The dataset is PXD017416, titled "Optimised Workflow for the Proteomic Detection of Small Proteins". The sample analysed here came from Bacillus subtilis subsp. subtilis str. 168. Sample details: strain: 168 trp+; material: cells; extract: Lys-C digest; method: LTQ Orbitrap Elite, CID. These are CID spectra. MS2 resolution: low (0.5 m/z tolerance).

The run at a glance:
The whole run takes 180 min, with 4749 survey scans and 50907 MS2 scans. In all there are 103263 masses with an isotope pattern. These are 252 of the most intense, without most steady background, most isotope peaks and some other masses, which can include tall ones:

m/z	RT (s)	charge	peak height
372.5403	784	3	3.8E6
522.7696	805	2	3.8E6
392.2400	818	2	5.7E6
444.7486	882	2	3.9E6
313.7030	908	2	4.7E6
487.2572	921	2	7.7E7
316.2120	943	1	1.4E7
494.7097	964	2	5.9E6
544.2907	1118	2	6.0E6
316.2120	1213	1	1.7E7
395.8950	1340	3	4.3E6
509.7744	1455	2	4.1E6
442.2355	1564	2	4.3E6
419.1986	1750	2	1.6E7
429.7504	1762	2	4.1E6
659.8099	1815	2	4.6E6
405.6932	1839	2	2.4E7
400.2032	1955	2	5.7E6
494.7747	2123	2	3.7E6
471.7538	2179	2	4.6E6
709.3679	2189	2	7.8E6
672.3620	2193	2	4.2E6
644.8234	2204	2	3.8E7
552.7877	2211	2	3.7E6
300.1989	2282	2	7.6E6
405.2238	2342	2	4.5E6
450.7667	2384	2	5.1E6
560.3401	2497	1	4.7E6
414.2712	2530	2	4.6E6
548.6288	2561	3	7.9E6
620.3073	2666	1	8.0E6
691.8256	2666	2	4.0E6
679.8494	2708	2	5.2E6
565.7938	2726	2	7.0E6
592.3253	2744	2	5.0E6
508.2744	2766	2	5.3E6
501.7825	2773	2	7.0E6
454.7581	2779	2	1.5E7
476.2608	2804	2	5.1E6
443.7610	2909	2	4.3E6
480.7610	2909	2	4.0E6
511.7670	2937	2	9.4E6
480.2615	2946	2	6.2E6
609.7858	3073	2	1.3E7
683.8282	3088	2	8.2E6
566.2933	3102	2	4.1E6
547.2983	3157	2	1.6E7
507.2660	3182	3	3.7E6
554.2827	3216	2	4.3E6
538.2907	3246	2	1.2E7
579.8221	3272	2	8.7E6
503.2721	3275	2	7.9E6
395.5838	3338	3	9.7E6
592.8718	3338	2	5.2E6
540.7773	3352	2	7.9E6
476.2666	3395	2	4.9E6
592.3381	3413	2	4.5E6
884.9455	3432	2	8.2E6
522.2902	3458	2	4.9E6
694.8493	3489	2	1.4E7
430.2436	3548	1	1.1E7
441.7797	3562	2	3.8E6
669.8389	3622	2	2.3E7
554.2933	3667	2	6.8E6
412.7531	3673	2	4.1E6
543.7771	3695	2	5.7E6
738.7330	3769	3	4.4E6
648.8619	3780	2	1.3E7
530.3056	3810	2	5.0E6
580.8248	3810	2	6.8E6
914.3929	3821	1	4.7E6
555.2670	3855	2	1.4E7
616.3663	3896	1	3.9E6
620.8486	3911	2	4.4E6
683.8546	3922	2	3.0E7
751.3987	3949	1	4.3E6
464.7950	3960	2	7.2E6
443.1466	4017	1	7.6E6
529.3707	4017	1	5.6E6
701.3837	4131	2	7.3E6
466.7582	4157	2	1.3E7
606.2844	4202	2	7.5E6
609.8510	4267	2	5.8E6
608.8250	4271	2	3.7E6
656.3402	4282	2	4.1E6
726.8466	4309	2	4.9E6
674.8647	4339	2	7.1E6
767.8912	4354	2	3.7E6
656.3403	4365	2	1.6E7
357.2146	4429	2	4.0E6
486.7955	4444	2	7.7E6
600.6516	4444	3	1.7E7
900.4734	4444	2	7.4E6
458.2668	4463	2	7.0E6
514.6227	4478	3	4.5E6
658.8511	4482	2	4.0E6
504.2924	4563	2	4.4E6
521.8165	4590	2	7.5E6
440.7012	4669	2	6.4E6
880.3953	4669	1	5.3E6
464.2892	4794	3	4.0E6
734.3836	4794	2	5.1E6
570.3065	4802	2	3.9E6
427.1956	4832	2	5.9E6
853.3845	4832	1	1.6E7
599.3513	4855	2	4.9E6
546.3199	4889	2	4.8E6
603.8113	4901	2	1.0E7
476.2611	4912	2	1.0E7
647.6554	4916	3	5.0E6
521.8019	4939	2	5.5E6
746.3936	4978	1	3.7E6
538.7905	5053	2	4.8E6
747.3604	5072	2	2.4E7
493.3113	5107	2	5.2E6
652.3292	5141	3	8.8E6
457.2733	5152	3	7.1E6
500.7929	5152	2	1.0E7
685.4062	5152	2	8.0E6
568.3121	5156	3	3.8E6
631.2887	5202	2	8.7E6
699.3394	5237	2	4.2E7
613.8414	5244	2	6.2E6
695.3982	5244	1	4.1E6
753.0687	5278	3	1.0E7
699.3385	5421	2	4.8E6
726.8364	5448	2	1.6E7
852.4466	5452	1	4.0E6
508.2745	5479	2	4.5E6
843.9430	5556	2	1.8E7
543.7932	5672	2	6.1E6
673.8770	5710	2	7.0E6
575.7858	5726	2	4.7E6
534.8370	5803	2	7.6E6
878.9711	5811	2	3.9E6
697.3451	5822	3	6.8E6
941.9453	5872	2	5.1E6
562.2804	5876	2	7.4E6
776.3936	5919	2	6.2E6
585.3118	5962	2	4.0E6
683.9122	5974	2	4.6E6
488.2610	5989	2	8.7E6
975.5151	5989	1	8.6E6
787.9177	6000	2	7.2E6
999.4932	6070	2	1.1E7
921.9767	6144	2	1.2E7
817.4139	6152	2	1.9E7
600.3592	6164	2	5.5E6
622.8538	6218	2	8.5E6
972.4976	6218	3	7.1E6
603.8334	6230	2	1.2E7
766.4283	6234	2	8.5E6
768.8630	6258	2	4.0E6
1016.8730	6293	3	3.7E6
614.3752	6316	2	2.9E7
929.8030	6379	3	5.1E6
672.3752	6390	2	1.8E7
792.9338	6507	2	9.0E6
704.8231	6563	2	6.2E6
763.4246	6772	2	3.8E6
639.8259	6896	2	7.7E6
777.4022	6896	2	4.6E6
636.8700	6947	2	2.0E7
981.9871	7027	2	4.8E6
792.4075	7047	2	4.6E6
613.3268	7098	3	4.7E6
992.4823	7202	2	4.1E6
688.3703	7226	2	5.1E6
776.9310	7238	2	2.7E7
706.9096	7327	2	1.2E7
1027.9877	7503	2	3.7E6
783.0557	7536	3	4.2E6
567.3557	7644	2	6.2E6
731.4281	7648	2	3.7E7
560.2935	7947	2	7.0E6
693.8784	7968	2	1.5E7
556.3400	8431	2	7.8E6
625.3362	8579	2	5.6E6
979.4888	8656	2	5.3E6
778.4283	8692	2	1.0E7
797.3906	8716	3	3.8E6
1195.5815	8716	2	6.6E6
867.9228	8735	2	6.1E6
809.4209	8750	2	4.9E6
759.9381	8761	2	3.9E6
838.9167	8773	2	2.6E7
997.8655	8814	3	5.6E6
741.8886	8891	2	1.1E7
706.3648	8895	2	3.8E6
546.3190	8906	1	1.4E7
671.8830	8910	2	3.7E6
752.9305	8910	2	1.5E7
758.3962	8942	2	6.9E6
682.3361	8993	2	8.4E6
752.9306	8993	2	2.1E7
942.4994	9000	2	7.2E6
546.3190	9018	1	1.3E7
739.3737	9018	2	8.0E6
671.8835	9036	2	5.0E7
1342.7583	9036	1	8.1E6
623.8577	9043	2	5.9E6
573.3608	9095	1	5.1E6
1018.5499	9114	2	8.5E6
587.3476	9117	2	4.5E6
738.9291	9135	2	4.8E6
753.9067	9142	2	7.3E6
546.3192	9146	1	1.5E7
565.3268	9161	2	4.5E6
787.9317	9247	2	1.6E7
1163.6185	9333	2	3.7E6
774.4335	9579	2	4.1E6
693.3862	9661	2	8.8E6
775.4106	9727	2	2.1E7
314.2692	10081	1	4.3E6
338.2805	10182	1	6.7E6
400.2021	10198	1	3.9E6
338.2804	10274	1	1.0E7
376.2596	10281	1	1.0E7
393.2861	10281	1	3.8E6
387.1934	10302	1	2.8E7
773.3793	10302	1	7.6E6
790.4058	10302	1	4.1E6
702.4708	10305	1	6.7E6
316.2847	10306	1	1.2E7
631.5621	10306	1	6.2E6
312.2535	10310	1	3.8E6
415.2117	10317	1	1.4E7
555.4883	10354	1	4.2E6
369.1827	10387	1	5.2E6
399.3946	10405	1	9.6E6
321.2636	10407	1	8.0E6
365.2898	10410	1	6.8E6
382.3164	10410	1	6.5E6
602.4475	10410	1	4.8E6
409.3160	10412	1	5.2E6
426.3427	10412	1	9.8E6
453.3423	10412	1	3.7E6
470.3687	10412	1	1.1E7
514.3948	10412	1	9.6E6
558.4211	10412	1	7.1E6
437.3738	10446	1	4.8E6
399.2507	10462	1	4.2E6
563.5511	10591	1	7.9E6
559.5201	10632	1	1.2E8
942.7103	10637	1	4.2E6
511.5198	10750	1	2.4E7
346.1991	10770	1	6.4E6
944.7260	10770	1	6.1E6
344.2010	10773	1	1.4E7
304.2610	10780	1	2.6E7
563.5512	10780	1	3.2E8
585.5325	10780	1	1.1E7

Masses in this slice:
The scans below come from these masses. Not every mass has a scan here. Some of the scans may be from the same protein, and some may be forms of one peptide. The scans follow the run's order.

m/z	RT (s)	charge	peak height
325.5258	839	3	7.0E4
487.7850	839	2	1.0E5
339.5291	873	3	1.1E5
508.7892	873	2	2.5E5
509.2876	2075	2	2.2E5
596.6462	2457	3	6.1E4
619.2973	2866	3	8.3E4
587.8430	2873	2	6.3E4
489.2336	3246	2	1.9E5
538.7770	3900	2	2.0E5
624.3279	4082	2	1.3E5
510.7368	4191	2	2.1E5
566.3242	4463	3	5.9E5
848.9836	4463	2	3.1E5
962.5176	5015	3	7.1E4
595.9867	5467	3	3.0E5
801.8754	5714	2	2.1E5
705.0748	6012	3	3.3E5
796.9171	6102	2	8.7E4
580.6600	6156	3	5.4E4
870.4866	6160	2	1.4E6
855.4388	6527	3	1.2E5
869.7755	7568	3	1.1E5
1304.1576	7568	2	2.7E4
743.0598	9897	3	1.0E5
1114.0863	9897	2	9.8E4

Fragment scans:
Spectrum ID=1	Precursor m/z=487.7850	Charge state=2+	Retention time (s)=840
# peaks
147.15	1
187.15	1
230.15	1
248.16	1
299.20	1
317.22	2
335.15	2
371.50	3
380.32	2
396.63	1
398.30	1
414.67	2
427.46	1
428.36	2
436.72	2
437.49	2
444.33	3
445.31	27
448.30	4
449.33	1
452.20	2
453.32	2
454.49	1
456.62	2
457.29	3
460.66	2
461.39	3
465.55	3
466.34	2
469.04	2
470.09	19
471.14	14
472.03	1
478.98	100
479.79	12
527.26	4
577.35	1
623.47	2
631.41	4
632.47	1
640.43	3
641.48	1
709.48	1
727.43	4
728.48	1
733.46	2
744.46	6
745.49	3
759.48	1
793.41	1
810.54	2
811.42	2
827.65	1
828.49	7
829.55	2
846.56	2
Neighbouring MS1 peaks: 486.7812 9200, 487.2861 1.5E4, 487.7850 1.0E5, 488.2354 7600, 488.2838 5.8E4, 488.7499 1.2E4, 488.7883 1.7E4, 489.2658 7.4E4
Sequence: QIRELSTK
Certainty: 0.99
Peak identities:
- 335.15: y3
- 448.30: y4
- 527.26: b4
- 640.43: b5
- 727.43: b6
- 380.32: b3-18
- 810.54: b7-18
- 811.42: b7-17
- 478.98: precursor-18^2
- 449.33: y4 isotope
- 641.48: b5 isotope
- 728.48: b6 isotope

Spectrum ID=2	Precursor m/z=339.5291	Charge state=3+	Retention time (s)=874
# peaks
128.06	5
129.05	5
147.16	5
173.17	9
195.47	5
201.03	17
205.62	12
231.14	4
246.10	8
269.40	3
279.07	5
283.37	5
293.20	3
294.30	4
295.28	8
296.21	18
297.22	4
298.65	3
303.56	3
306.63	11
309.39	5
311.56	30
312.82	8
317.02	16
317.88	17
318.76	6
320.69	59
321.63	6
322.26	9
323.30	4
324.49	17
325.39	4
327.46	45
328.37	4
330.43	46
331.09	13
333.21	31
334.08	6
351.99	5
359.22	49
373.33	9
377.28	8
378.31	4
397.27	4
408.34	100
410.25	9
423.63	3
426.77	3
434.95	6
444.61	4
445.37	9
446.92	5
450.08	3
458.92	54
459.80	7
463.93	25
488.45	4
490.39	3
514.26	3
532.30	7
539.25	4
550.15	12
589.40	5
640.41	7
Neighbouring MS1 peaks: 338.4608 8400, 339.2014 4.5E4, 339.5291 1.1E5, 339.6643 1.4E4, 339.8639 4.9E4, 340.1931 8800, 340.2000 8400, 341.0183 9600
Sequence: EAARTEIVK
Certainty: 0.98
Peak identities:
- 147.16: y1
- 246.10: y2
- 359.22: y3
- 488.45: y4
- 589.40: y5
- 295.28: y5^2
- 373.33: y6^2
- 201.03: b2
- 410.25: b4-18
- 205.62: b4-18^2
- 320.69: b6-18^2
- 377.28: b7-18^2
- 173.17: a2

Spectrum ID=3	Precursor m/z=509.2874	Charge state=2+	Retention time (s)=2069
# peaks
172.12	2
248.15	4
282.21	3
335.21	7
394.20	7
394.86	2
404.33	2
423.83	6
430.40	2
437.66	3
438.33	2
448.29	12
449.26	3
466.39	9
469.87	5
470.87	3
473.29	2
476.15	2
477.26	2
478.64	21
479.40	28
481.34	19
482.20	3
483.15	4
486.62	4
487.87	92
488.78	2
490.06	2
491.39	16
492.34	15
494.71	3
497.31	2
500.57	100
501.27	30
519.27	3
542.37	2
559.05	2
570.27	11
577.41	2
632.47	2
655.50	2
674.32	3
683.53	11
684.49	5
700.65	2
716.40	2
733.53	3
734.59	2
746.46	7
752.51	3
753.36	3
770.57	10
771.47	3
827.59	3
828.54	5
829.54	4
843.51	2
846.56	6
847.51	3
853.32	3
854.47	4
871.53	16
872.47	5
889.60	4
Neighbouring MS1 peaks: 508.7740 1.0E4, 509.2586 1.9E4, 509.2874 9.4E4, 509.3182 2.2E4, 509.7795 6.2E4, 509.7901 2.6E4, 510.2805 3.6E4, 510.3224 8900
Compared with scan 1, this peptide measures about 43.00 Da heavier. The peaks in common include that scan's y3 and y4. Moved by the same mass: scan 1's b4 to 570.27, b5 to 683.53, b6 to 770.57.
Sequence: (carb)-QIRELSTK
Certainty: 0.90
Peak identities:
- 248.15: y2
- 335.21: y3
- 448.29: y4
- 577.41: y5
- 733.53: y6
- 846.56: y7
- 423.83: y7^2
- 172.12: b1
- 570.27: b4
- 683.53: b5
- 770.57: b6
- 871.53: b7
- 716.40: y6-17
- 828.54: y7-18
- 752.51: b6-18
- 753.36: b6-17
- 854.47: b7-17
- 500.57: precursor-18^2
- 501.27: precursor-17^2
- 449.26: y4 isotope
- 684.49: b5 isotope
- 771.47: b6 isotope
- 847.51: y7 isotope
- 872.47: b7 isotope

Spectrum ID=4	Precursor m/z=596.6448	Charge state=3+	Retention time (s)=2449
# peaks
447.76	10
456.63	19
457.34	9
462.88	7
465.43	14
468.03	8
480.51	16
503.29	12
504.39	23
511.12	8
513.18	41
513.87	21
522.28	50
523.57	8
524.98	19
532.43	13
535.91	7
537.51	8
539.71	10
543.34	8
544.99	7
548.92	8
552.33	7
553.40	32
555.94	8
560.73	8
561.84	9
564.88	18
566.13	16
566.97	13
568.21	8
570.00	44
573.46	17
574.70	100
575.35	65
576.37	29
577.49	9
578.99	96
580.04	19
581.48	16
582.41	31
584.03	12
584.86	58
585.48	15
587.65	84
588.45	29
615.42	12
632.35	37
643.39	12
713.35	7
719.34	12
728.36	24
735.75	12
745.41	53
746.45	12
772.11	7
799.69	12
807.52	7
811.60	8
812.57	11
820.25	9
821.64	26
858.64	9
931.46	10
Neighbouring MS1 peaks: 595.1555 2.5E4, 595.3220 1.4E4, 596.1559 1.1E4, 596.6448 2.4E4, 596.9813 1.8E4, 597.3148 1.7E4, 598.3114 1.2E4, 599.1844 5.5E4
Sequence: EARQESQTLIENAK(carb)K
Certainty: 0.60
Other candidates: EARQESQTLIENAKK(carb) 0.25
Peak identities (first sequence):
- 503.29: y4
- 632.35: y5
- 745.41: y6
- 858.64: y7
- 480.51: y8^2
- 587.65: y10^2
- 522.28: b9^2
- 578.99: b10^2
- 570.00: b10-18^2
- 643.39: b11^2 or y11-18^2
- 746.45: y6 isotope

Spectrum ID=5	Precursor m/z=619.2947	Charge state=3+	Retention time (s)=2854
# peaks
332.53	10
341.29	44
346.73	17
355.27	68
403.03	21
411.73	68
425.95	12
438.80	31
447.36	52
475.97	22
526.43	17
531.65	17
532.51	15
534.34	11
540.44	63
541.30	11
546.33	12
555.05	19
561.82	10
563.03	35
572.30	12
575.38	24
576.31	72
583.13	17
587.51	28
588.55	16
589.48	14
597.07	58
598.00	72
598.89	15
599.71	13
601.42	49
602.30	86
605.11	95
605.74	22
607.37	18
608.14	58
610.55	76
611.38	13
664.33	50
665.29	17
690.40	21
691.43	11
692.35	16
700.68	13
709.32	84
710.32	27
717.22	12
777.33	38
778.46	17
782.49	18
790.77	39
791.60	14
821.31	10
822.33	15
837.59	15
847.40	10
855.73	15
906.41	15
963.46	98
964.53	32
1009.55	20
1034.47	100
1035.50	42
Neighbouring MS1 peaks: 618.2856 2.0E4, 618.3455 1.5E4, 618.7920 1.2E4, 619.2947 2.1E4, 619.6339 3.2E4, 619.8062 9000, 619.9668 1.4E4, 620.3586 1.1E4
Sequence: (carb)-QREDHIAGEITSAEEK
Certainty: 0.80
Peak identities:
- 664.33: y6
- 777.33: y7
- 906.41: y8
- 963.46: y9
- 1034.47: y10
- 572.30: b4
- 709.32: b5
- 355.27: b5^2
- 822.33: b6
- 411.73: b6^2
- 447.36: b7^2
- 475.97: b8^2
- 540.44: b9^2
- 597.07: b10^2
- 790.77: b14^2
- 855.73: b15^2
- 665.29: y6 isotope
- 710.32: b5 isotope
- 778.46: y7 isotope
- 964.53: y9 isotope
- 1035.50: y10 isotope

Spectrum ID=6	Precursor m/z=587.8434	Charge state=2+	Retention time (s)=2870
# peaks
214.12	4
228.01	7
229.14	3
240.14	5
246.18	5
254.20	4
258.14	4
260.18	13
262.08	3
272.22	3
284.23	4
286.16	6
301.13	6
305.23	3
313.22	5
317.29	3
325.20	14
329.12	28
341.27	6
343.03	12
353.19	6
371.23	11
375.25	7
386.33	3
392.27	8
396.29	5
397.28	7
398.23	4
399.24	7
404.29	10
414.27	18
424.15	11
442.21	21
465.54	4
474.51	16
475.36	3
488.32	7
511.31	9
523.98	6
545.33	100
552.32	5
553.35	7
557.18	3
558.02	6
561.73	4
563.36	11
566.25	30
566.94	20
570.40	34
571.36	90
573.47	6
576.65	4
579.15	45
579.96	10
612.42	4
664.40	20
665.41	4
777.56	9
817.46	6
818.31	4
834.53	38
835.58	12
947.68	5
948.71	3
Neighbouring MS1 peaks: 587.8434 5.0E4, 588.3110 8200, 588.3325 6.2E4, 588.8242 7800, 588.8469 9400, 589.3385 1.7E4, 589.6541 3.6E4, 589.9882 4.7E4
Sequence: AGVIGLTK(carb)SSAK
Certainty: 0.85
Peak identities:
- 305.23: y3
- 392.27: y4
- 563.36: y5
- 664.40: y6
- 777.56: y7
- 834.53: y8
- 947.68: y9
- 474.51: y9^2
- 552.32: y11^2
- 341.27: b4
- 511.31: b6
- 612.42: b7
- 375.25: y4-17
- 545.33: y5-18
- 817.46: y8-17
- 313.22: a4
- 579.15: precursor-18^2
- 665.41: y6 isotope
- 818.31: y8-17 isotope
- 835.58: y8 isotope
- 948.71: y9 isotope

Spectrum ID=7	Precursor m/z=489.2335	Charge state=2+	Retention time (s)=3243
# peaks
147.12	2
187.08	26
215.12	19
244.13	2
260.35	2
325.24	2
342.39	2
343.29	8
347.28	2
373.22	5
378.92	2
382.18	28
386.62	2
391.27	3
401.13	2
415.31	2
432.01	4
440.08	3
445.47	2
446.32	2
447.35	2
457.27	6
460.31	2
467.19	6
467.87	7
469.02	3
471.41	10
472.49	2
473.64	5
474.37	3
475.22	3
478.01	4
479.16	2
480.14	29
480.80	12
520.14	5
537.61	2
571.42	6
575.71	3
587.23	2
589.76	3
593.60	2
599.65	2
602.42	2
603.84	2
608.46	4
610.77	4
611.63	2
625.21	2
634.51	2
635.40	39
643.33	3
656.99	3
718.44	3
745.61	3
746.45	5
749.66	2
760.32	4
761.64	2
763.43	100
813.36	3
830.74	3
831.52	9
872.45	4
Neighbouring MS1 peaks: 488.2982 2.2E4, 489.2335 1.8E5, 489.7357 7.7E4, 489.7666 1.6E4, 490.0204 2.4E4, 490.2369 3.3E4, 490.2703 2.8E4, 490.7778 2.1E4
Sequence: DVQDEMLK
Certainty: 0.99
Peak identities:
- 147.12: y1
- 260.35: y2
- 391.27: y3
- 635.40: y5
- 763.43: y6
- 382.18: y6^2
- 215.12: b2
- 343.29: b3
- 587.23: b5
- 718.44: b6
- 831.52: b7
- 746.45: y6-17
- 325.24: b3-18
- 813.36: b7-18
- 187.08: a2
- 480.14: precursor-18^2

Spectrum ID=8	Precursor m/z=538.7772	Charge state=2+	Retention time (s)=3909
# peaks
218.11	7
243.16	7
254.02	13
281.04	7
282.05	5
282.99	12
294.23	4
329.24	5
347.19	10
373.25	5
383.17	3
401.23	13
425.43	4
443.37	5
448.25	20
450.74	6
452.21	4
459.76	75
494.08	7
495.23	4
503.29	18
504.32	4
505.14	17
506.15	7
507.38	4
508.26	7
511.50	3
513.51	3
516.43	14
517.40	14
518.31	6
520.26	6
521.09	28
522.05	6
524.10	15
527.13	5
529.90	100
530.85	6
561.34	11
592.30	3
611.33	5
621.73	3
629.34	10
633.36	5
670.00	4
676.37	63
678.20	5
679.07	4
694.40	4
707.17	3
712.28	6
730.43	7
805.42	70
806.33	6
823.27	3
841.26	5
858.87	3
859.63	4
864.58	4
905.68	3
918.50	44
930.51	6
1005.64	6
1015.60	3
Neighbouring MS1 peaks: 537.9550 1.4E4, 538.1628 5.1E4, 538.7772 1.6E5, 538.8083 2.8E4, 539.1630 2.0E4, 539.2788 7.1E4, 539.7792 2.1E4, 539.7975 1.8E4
Sequence: ASLEDLTEAK
Certainty: 0.99
Peak identities:
- 218.11: y2
- 347.19: y3
- 448.25: y4
- 561.34: y5
- 676.37: y6
- 805.42: y7
- 918.50: y8
- 459.76: y8^2
- 503.29: y9^2
- 401.23: b4
- 516.43: b5
- 629.34: b6
- 730.43: b7
- 930.51: b9
- 329.24: y3-18
- 383.17: b4-18
- 611.33: b6-18
- 712.28: b7-18
- 373.25: a4
- 529.90: precursor-18^2
- 806.33: y7 isotope

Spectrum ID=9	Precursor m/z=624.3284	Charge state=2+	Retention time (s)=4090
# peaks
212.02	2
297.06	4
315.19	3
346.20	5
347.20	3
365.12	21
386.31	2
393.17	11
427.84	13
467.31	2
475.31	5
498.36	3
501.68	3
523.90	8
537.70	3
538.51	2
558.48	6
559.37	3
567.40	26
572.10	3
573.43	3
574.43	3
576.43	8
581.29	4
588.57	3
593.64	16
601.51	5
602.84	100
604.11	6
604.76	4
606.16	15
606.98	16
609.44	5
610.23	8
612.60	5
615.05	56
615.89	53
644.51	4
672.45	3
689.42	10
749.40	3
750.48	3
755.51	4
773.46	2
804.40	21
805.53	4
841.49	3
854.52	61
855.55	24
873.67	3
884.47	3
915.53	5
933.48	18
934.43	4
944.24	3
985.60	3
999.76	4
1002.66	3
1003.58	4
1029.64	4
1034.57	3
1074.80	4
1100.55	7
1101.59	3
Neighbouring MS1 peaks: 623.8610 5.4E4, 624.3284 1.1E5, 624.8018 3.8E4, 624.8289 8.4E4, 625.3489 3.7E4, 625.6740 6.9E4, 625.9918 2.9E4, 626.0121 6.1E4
Sequence: (carb)-ASLEDLTEAKK
Certainty: 0.80
Peak identities:
- 346.20: y3
- 475.31: y4
- 576.43: y5
- 689.42: y6
- 804.40: y7
- 933.48: y8
- 467.31: y8^2
- 567.40: y10^2
- 315.19: b3
- 773.46: b7
- 915.53: y8-18
- 1029.64: y9-17
- 297.06: b3-18
- 884.47: b8-18
- 615.05: precursor-18^2
- 805.53: y7 isotope
- 934.43: y8 isotope

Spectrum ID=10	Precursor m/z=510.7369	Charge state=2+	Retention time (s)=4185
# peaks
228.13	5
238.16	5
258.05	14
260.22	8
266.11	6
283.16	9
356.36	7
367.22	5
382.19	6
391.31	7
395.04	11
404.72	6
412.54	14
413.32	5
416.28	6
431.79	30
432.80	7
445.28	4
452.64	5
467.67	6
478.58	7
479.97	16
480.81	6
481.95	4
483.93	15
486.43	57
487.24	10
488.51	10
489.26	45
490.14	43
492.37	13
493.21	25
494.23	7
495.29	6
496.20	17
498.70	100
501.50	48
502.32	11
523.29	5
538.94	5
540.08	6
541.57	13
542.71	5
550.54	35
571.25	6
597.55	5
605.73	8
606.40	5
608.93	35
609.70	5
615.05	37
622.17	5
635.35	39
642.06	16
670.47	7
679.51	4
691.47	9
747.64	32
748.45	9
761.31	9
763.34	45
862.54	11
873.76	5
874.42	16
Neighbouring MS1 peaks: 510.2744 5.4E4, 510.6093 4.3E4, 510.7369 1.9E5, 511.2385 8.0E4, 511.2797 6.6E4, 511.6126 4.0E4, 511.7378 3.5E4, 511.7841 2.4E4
Relative to scan 7, this peptide measures about 43.01 Da heavier. The peaks in common include that scan's y2, y3, y5 and y6. Shifted by that mass: scan 7's b2 to 258.05, b6 to 761.31, b7 to 874.42.
Sequence: (carb)-DVQDEMLK
Certainty: 0.85
Peak identities:
- 260.22: y2
- 391.31: y3
- 635.35: y5
- 763.34: y6
- 862.54: y7
- 431.79: y7^2
- 258.05: b2
- 761.31: b6
- 874.42: b7

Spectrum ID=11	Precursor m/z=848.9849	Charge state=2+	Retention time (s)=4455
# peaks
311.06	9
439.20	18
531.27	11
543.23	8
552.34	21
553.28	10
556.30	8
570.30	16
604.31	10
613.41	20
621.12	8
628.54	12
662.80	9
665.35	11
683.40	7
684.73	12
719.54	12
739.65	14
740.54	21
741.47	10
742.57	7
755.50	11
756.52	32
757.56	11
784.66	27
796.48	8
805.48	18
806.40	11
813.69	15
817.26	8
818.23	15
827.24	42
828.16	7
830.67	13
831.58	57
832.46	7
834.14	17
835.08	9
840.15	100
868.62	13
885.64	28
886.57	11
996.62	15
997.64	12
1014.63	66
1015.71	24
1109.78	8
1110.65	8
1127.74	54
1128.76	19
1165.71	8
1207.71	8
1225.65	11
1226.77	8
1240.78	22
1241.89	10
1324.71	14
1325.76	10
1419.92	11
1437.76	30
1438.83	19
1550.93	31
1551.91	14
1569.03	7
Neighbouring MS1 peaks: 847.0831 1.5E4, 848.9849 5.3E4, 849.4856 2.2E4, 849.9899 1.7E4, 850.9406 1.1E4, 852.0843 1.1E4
Sequence: EAQQLIEEQRVLLK
Certainty: 0.99
Peak identities:
- 628.54: y5
- 756.52: y6
- 885.64: y7
- 1014.63: y8
- 1127.74: y9
- 1240.78: y10
- 621.12: y10^2
- 784.66: y13^2
- 570.30: b5
- 683.40: b6
- 1225.65: b10
- 613.41: b10^2
- 1324.71: b11
- 1437.76: b12
- 719.54: b12^2
- 1550.93: b13
- 996.62: y8-18
- 1109.78: y9-18
- 1110.65: y9-17
- 439.20: b4-18
- 552.34: b5-18
- 665.35: b6-18
- 1207.71: b10-18
- 840.15: precursor-18^2
- 757.56: y6 isotope
- 886.57: y7 isotope
- 1015.71: y8 isotope
- 1128.76: y9 isotope
- 1226.77: b10 isotope
- 1241.89: y10 isotope
- 1325.76: b11 isotope
- 1438.83: b12 isotope
- 1551.91: b13 isotope

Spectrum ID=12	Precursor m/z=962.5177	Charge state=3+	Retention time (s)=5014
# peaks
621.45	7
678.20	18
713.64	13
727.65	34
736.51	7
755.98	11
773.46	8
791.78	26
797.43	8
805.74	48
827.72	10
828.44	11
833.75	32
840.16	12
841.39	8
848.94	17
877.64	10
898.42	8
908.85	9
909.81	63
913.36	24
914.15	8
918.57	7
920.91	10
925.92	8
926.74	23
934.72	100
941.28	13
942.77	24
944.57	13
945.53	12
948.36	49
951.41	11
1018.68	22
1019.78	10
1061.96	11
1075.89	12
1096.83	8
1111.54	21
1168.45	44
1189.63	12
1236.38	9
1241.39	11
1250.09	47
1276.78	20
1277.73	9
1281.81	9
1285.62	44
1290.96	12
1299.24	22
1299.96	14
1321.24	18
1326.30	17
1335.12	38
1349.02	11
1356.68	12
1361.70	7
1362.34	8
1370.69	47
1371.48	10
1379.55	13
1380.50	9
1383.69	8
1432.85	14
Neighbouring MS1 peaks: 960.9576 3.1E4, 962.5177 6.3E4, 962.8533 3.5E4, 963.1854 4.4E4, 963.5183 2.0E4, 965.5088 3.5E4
Sequence: (carb)-QRSGRIINVSSIVGVSGNPGQANYVAAK
Certainty: 0.50
Peak identities:
- 736.51: y7
- 1018.68: y10
- 1189.63: y12
- 1276.78: y13
- 1432.85: y15
- 909.81: y19^2
- 1236.38: y25^2
- 621.45: b11^2
- 678.20: b12^2
- 727.65: b13^2
- 755.98: b14^2
- 848.94: b16^2
- 877.64: b17^2
- 934.72: b18^2
- 1075.89: b21^2
- 1111.54: b22^2
- 1168.45: b23^2
- 1250.09: b24^2
- 833.75: b24^3
- 1299.24: b25^2
- 1335.12: b26^2
- 1370.69: b27^2
- 805.74: b15^2 or y24^3
- 1019.78: y10 isotope
- 1277.73: y13 isotope

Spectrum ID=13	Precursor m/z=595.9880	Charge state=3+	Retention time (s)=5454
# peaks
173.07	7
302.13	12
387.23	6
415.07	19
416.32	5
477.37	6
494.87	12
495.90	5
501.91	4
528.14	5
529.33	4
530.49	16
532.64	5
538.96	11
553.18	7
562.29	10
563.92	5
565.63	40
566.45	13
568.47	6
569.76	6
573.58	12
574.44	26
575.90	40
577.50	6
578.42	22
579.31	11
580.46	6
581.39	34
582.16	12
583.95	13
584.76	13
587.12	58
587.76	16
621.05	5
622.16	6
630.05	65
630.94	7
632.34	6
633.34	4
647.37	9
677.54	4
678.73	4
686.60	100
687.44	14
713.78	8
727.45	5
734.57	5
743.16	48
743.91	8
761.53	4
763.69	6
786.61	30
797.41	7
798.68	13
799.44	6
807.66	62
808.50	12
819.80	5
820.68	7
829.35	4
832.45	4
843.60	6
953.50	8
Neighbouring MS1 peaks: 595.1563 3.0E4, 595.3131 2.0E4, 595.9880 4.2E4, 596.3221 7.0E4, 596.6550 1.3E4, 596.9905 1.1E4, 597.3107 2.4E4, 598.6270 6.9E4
Sequence: (carb)-EEIIQAARAESERLK
Certainty: 0.85
Peak identities:
- 632.34: y5
- 761.53: y6
- 832.45: y7
- 494.87: y8^2
- 530.49: y9^2
- 565.63: y10^2
- 630.05: y11^2
- 686.60: y12^2
- 743.16: y13^2
- 807.66: y14^2
- 538.96: y14^3
- 173.07: b1
- 302.13: b2
- 415.07: b3
- 727.45: b6
- 820.68: b14^2
- 387.23: a3
- 798.68: y14-18^2 or b7

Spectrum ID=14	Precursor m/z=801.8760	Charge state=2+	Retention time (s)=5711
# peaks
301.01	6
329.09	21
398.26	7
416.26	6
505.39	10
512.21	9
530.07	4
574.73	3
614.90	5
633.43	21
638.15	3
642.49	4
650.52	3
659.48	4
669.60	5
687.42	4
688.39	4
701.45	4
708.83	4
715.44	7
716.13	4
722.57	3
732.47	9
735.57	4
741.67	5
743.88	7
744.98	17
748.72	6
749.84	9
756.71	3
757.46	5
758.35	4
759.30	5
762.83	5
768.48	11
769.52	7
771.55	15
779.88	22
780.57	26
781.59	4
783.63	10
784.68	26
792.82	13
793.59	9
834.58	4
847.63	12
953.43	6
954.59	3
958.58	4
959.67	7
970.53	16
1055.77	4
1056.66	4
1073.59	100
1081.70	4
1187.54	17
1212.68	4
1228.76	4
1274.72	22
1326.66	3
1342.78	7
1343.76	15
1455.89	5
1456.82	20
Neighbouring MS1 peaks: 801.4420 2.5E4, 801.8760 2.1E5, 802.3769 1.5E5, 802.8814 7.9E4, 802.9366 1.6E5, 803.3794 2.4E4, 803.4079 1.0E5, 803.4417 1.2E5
Sequence: (carb)-ADVSNPEDVQNMIK
Certainty: 0.85
Peak identities:
- 505.39: y4
- 633.43: y5
- 732.47: y6
- 847.63: y7
- 1073.59: y9
- 1187.54: y10
- 1274.72: y11
- 687.42: y12^2
- 744.98: y13^2
- 329.09: b3
- 416.26: b4
- 970.53: b9
- 1212.68: b11
- 1343.76: b12
- 1456.82: b13
- 715.44: y6-17
- 958.58: y8-18
- 398.26: b4-18
- 512.21: b5-18
- 953.43: b9-17
- 1326.66: b12-17
- 792.82: precursor-18^2
- 954.59: b9-17 isotope

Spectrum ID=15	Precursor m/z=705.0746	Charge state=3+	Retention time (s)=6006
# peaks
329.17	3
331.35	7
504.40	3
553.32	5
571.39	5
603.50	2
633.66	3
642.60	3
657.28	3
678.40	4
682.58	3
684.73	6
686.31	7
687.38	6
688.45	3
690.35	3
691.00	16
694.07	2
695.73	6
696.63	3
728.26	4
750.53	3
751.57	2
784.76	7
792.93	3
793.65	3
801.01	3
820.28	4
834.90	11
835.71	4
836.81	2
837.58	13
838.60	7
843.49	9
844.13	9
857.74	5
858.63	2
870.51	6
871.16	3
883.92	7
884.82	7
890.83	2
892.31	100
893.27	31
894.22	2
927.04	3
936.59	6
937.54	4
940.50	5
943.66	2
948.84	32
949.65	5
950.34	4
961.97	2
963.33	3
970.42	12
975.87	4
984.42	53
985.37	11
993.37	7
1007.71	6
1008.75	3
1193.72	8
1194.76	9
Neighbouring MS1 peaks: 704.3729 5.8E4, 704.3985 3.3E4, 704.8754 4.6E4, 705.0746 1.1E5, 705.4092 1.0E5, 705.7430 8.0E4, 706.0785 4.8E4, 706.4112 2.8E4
Sequence: (carb)-TAIVTGASRGIGRSIALDLAK
Certainty: 0.85
Peak identities:
- 331.35: y3
- 792.93: y16^2
- 843.49: y17^2
- 329.17: b3
- 892.31: b18^2
- 948.84: b19^2
- 984.42: b20^2

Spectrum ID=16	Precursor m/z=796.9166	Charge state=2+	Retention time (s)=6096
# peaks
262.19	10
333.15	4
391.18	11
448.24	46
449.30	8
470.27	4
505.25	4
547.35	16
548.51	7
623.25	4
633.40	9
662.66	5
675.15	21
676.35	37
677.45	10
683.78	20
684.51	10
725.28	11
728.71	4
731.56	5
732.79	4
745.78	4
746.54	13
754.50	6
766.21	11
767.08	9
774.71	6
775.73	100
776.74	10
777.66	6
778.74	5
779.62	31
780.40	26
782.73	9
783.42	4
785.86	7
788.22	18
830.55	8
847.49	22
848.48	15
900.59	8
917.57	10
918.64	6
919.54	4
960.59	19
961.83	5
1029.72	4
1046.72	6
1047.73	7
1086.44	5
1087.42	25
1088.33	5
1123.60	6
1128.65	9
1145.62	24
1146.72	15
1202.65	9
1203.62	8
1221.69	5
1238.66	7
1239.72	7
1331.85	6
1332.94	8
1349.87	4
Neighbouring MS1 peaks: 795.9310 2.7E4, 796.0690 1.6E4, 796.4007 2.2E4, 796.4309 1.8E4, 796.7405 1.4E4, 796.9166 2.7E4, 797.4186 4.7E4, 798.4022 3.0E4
Sequence: LIQDYLK(carb)EVGESR
Certainty: 0.90
Peak identities:
- 262.19: y2
- 391.18: y3
- 448.24: y4
- 547.35: y5
- 676.35: y6
- 847.49: y7
- 960.59: y8
- 1123.60: y9
- 1238.66: y10
- 683.78: y11^2
- 470.27: b4
- 633.40: b5
- 746.54: b6
- 917.57: b7
- 1046.72: b8
- 1145.62: b9
- 1202.65: b10
- 1331.85: b11
- 1221.69: y10-17
- 900.59: b7-17
- 1128.65: b9-17
- 788.22: precursor-18^2
- 449.30: y4 isotope
- 548.51: y5 isotope
- 677.45: y6 isotope
- 848.48: y7 isotope
- 918.64: b7 isotope
- 1146.72: b9 isotope
- 1203.62: b10 isotope
- 1239.72: y10 isotope

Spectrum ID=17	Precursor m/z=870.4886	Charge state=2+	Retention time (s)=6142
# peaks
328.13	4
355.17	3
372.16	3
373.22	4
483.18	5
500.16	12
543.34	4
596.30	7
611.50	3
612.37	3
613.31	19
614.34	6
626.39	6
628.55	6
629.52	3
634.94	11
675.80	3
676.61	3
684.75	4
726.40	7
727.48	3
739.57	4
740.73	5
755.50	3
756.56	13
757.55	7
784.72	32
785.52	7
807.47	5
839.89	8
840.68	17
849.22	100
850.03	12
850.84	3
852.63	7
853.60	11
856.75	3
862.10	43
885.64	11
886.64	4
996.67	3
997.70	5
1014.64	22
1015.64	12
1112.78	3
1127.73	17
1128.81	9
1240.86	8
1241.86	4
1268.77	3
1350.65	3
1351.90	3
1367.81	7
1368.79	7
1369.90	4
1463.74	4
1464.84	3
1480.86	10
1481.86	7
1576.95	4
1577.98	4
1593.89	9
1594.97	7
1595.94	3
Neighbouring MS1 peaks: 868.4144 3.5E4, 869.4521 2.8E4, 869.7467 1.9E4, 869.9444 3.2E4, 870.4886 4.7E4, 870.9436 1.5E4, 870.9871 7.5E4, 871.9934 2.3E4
Against scan 11, this peptide measures about 43.01 Da heavier. Recurring here: that scan's y5, y6, y7, y8, y9, y10 and y13^2. Moved by the same mass, divided by the ion's charge: scan 11's b5 to 613.31, b6 to 726.40, b10 to 1268.77, b10^2 to 634.94, b11 to 1367.81.
Sequence: (carb)-EAQQLIEEQRVLLK
Certainty: 0.90
Peak identities:
- 373.22: y3
- 628.55: y5
- 756.56: y6
- 885.64: y7
- 1014.64: y8
- 1127.73: y9
- 1240.86: y10
- 1368.79: y11
- 784.72: y13^2
- 372.16: b3
- 500.16: b4
- 613.31: b5
- 726.40: b6
- 1268.77: b10
- 634.94: b10^2
- 1367.81: b11
- 1480.86: b12
- 1593.89: b13
- 611.50: y5-17
- 739.57: y6-17
- 996.67: y8-18
- 997.70: y8-17
- 1351.90: y11-17
- 355.17: b3-17
- 483.18: b4-17
- 596.30: b5-17
- 1350.65: b11-17
- 1463.74: b12-17
- 1576.95: b13-17
- 614.34: b5 isotope
- 727.48: b6 isotope
- 757.55: y6 isotope
- 886.64: y7 isotope
- 1015.64: y8 isotope
- 1128.81: y9 isotope
- 1241.86: y10 isotope
- 1369.90: y11 isotope
- 1464.84: b12-17 isotope
- 1481.86: b12 isotope
- 1577.98: b13-17 isotope
- 1594.97: b13 isotope

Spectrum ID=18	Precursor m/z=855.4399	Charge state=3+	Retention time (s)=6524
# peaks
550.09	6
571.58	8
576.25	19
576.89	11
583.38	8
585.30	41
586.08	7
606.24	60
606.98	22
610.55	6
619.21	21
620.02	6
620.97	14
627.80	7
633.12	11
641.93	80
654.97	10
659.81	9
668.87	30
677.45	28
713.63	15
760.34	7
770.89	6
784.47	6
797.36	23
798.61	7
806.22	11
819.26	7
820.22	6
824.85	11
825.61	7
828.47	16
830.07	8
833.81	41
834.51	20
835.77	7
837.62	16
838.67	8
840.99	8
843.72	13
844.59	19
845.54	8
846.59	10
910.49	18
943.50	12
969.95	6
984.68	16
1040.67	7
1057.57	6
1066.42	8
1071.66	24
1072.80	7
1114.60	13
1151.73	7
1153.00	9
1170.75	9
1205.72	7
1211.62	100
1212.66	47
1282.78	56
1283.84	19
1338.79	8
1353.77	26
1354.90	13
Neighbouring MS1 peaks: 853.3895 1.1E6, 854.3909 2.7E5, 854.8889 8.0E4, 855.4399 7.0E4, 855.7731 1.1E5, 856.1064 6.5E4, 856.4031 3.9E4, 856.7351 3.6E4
Sequence: ELASRNITVNAIAPGFISTDMTDK
Certainty: 0.90
Peak identities:
- 797.36: y7
- 910.49: y8
- 1057.57: y9
- 1114.60: y10
- 1211.62: y11
- 606.24: y11^2
- 784.47: b7
- 984.68: b9
- 550.09: b10^2
- 585.30: b11^2
- 1282.78: b12
- 1353.77: b13
- 677.45: b13^2
- 1151.73: b11-18
- 633.12: b12-18^2 or y12-18^2
- 641.93: y12^2 or b12^2
- 1212.66: y11 isotope
- 1283.84: b12 isotope
- 1354.90: b13 isotope

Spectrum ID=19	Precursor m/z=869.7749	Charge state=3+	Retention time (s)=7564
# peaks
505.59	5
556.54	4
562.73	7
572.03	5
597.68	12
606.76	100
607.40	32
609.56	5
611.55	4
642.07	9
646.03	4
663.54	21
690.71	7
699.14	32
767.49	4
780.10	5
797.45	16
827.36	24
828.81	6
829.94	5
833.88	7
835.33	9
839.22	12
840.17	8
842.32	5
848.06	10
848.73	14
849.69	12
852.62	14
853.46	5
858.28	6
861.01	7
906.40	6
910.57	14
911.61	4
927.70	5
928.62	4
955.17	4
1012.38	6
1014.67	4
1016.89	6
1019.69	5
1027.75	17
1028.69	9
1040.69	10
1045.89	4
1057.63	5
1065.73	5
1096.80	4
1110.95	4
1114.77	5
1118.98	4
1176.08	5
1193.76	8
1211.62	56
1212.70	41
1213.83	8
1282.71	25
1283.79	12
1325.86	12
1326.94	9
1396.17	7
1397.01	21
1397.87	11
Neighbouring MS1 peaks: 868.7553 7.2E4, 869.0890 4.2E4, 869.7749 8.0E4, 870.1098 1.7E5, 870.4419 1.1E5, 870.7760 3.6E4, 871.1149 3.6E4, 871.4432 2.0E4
Sequence: (carb)-ELASRNITVNAIAPGFISTDMTDK
Certainty: 0.30
Peak identities:
- 797.45: y7
- 910.57: y8
- 1211.62: y11
- 1282.71: y12
- 642.07: y12^2
- 1027.75: b9
- 1325.86: b12
- 663.54: b12^2
- 699.14: b13^2
- 606.76: b11^2 or y11^2
- 1028.69: b9 isotope
- 1283.79: y12 isotope
- 1326.94: b12 isotope

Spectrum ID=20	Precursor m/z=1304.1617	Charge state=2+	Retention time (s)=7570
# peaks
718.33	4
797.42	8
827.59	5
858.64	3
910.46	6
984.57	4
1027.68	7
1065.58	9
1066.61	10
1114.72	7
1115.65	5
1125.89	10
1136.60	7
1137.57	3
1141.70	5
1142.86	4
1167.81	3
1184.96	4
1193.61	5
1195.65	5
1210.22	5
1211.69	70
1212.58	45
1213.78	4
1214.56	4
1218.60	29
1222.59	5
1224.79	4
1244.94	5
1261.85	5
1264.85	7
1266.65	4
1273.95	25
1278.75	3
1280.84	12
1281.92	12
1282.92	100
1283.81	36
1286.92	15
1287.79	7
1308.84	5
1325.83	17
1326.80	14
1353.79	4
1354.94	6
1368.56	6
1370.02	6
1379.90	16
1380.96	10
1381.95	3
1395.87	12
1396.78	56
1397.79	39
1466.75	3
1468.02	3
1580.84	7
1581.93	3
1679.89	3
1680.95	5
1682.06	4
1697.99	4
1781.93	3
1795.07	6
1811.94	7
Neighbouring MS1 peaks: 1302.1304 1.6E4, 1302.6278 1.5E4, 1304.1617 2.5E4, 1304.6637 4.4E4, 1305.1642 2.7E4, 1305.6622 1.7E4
Compared with scan 18, this peptide measures about 43.01 Da heavier. Recurring here: scan 18's y7, y10 and y11. Shifted by that mass: that scan's b7 to 827.59, b9 to 1027.68, b12 to 1325.83, b13 to 1396.78.
Sequence: (carb)-ELASRNITVNAIAPGFISTDMTDK
Certainty: 0.85
Peak identities:
- 797.42: y7
- 1114.72: y10
- 1211.69: y11
- 1282.92: y12
- 1395.87: y13
- 1466.75: y14
- 1580.84: y15
- 1218.60: y23^2
- 827.59: b7
- 1027.68: b9
- 1141.70: b10
- 1325.83: b12
- 1396.78: b13
- 1697.99: b16
- 1193.61: y11-18
- 1195.65: b11-17
- 1308.84: b12-17
- 1379.90: b13-17
- 1680.95: b16-17
- 1115.65: y10 isotope
- 1142.86: b10 isotope
- 1212.58: y11 isotope
- 1283.81: y12 isotope
- 1326.80: b12 isotope
- 1380.96: b13-17 isotope
- 1397.79: b13 isotope
- 1581.93: y15 isotope
- 1682.06: b16-17 isotope

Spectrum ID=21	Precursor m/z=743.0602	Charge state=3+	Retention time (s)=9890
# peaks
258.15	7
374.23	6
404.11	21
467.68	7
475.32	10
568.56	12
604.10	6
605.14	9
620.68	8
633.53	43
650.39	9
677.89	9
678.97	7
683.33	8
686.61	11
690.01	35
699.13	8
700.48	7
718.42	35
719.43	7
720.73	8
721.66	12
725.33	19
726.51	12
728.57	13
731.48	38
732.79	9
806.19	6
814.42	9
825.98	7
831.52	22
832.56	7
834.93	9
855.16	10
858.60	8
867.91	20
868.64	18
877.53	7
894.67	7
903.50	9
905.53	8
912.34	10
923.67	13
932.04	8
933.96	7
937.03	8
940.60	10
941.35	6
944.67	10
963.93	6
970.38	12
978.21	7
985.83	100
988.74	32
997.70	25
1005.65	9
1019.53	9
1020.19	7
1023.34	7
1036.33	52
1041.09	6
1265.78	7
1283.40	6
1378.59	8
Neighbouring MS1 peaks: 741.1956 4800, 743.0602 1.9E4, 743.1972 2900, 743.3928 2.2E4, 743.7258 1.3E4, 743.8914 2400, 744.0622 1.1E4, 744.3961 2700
Sequence: (carb)-LTPEQIVAGAMELLNEAGISK
Certainty: 0.85
Peak identities:
- 404.11: y4
- 475.32: y5
- 718.42: y7
- 831.52: y8
- 944.67: y9
- 937.03: y18^2
- 985.83: y19^2
- 1036.33: y20^2
- 258.15: b2
- 725.33: b6
- 699.13: b13^2
- 912.34: b17^2
- 997.70: b19^2
- 1041.09: b20^2
- 700.48: y7-18
- 814.42: y8-17
- 1005.65: b10-18
- 1265.78: b12-18
- 633.53: b12-18^2
- 690.01: b13-18^2
- 867.91: b16-18^2
- 903.50: b17-18^2
- 932.04: b18-18^2
- 988.74: b19-18^2
- 719.43: y7 isotope
- 726.51: b6 isotope
- 832.56: y8 isotope

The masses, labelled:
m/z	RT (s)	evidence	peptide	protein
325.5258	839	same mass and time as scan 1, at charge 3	QIRELSTK	efeM
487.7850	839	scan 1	QIRELSTK	efeM
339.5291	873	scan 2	EAARTEIVK	atpF
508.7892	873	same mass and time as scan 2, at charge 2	EAARTEIVK	atpF
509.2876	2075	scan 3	(carb)-QIRELSTK	efeM
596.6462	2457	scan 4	EARQESQTLIENAK(carb)K (site uncertain)	atpF
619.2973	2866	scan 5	(carb)-QREDHIAGEITSAEEK (uncertain)	atpF, if the peptide is right
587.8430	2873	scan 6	AGVIGLTK(carb)SSAK	fabG
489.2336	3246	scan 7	DVQDEMLK	fabG
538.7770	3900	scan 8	ASLEDLTEAK	efeM
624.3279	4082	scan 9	(carb)-ASLEDLTEAKK (uncertain)	efeM, if the peptide is right
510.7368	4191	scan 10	(carb)-DVQDEMLK	fabG
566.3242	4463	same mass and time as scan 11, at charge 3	EAQQLIEEQRVLLK	atpF
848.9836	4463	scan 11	EAQQLIEEQRVLLK	atpF
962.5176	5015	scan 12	(carb)-QRSGRIINVSSIVGVSGNPGQANYVAAK (uncertain)	fabG, if the peptide is right
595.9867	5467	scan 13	(carb)-EEIIQAARAESERLK	atpF
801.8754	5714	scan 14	(carb)-ADVSNPEDVQNMIK	fabG
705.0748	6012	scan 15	(carb)-TAIVTGASRGIGRSIALDLAK	fabG
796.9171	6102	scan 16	LIQDYLK(carb)EVGESR	atpF
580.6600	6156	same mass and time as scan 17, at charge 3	(carb)-EAQQLIEEQRVLLK	atpF
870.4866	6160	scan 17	(carb)-EAQQLIEEQRVLLK	atpF
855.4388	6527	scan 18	ELASRNITVNAIAPGFISTDMTDK	fabG
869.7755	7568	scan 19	(carb)-ELASRNITVNAIAPGFISTDMTDK (only a guess)	fabG, if the peptide is right
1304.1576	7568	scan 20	(carb)-ELASRNITVNAIAPGFISTDMTDK	fabG
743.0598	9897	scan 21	(carb)-LTPEQIVAGAMELLNEAGISK	efeM
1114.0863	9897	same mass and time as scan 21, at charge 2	(carb)-LTPEQIVAGAMELLNEAGISK	efeM

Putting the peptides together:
- Scans 1, 3, 8 and 21: 3 peptides of Iron uptake system component EfeM (efeM, P39596). These scans cover residues 128-137, 267-287 and 363-370 of its 385 residues. Scan 9 may belong here too.
- Scans 2, 4, 11, 13, 16 and 17: 5 peptides of ATP synthase subunit b (atpF, P37814). These scans cover residues 63-91, 98-121 and 158-170 of its 170 residues. Scan 5 may belong here too.
- Scans 6, 7, 10, 14, 15, 18 and 20: 5 peptides of 3-oxoacyl-[acyl-carrier-protein] reductase FabG (fabG, P51831). These scans cover residues 6-26, 61-74, 159-194 and 198-205 of its 246 residues. Scans 12 and 19 may belong here too.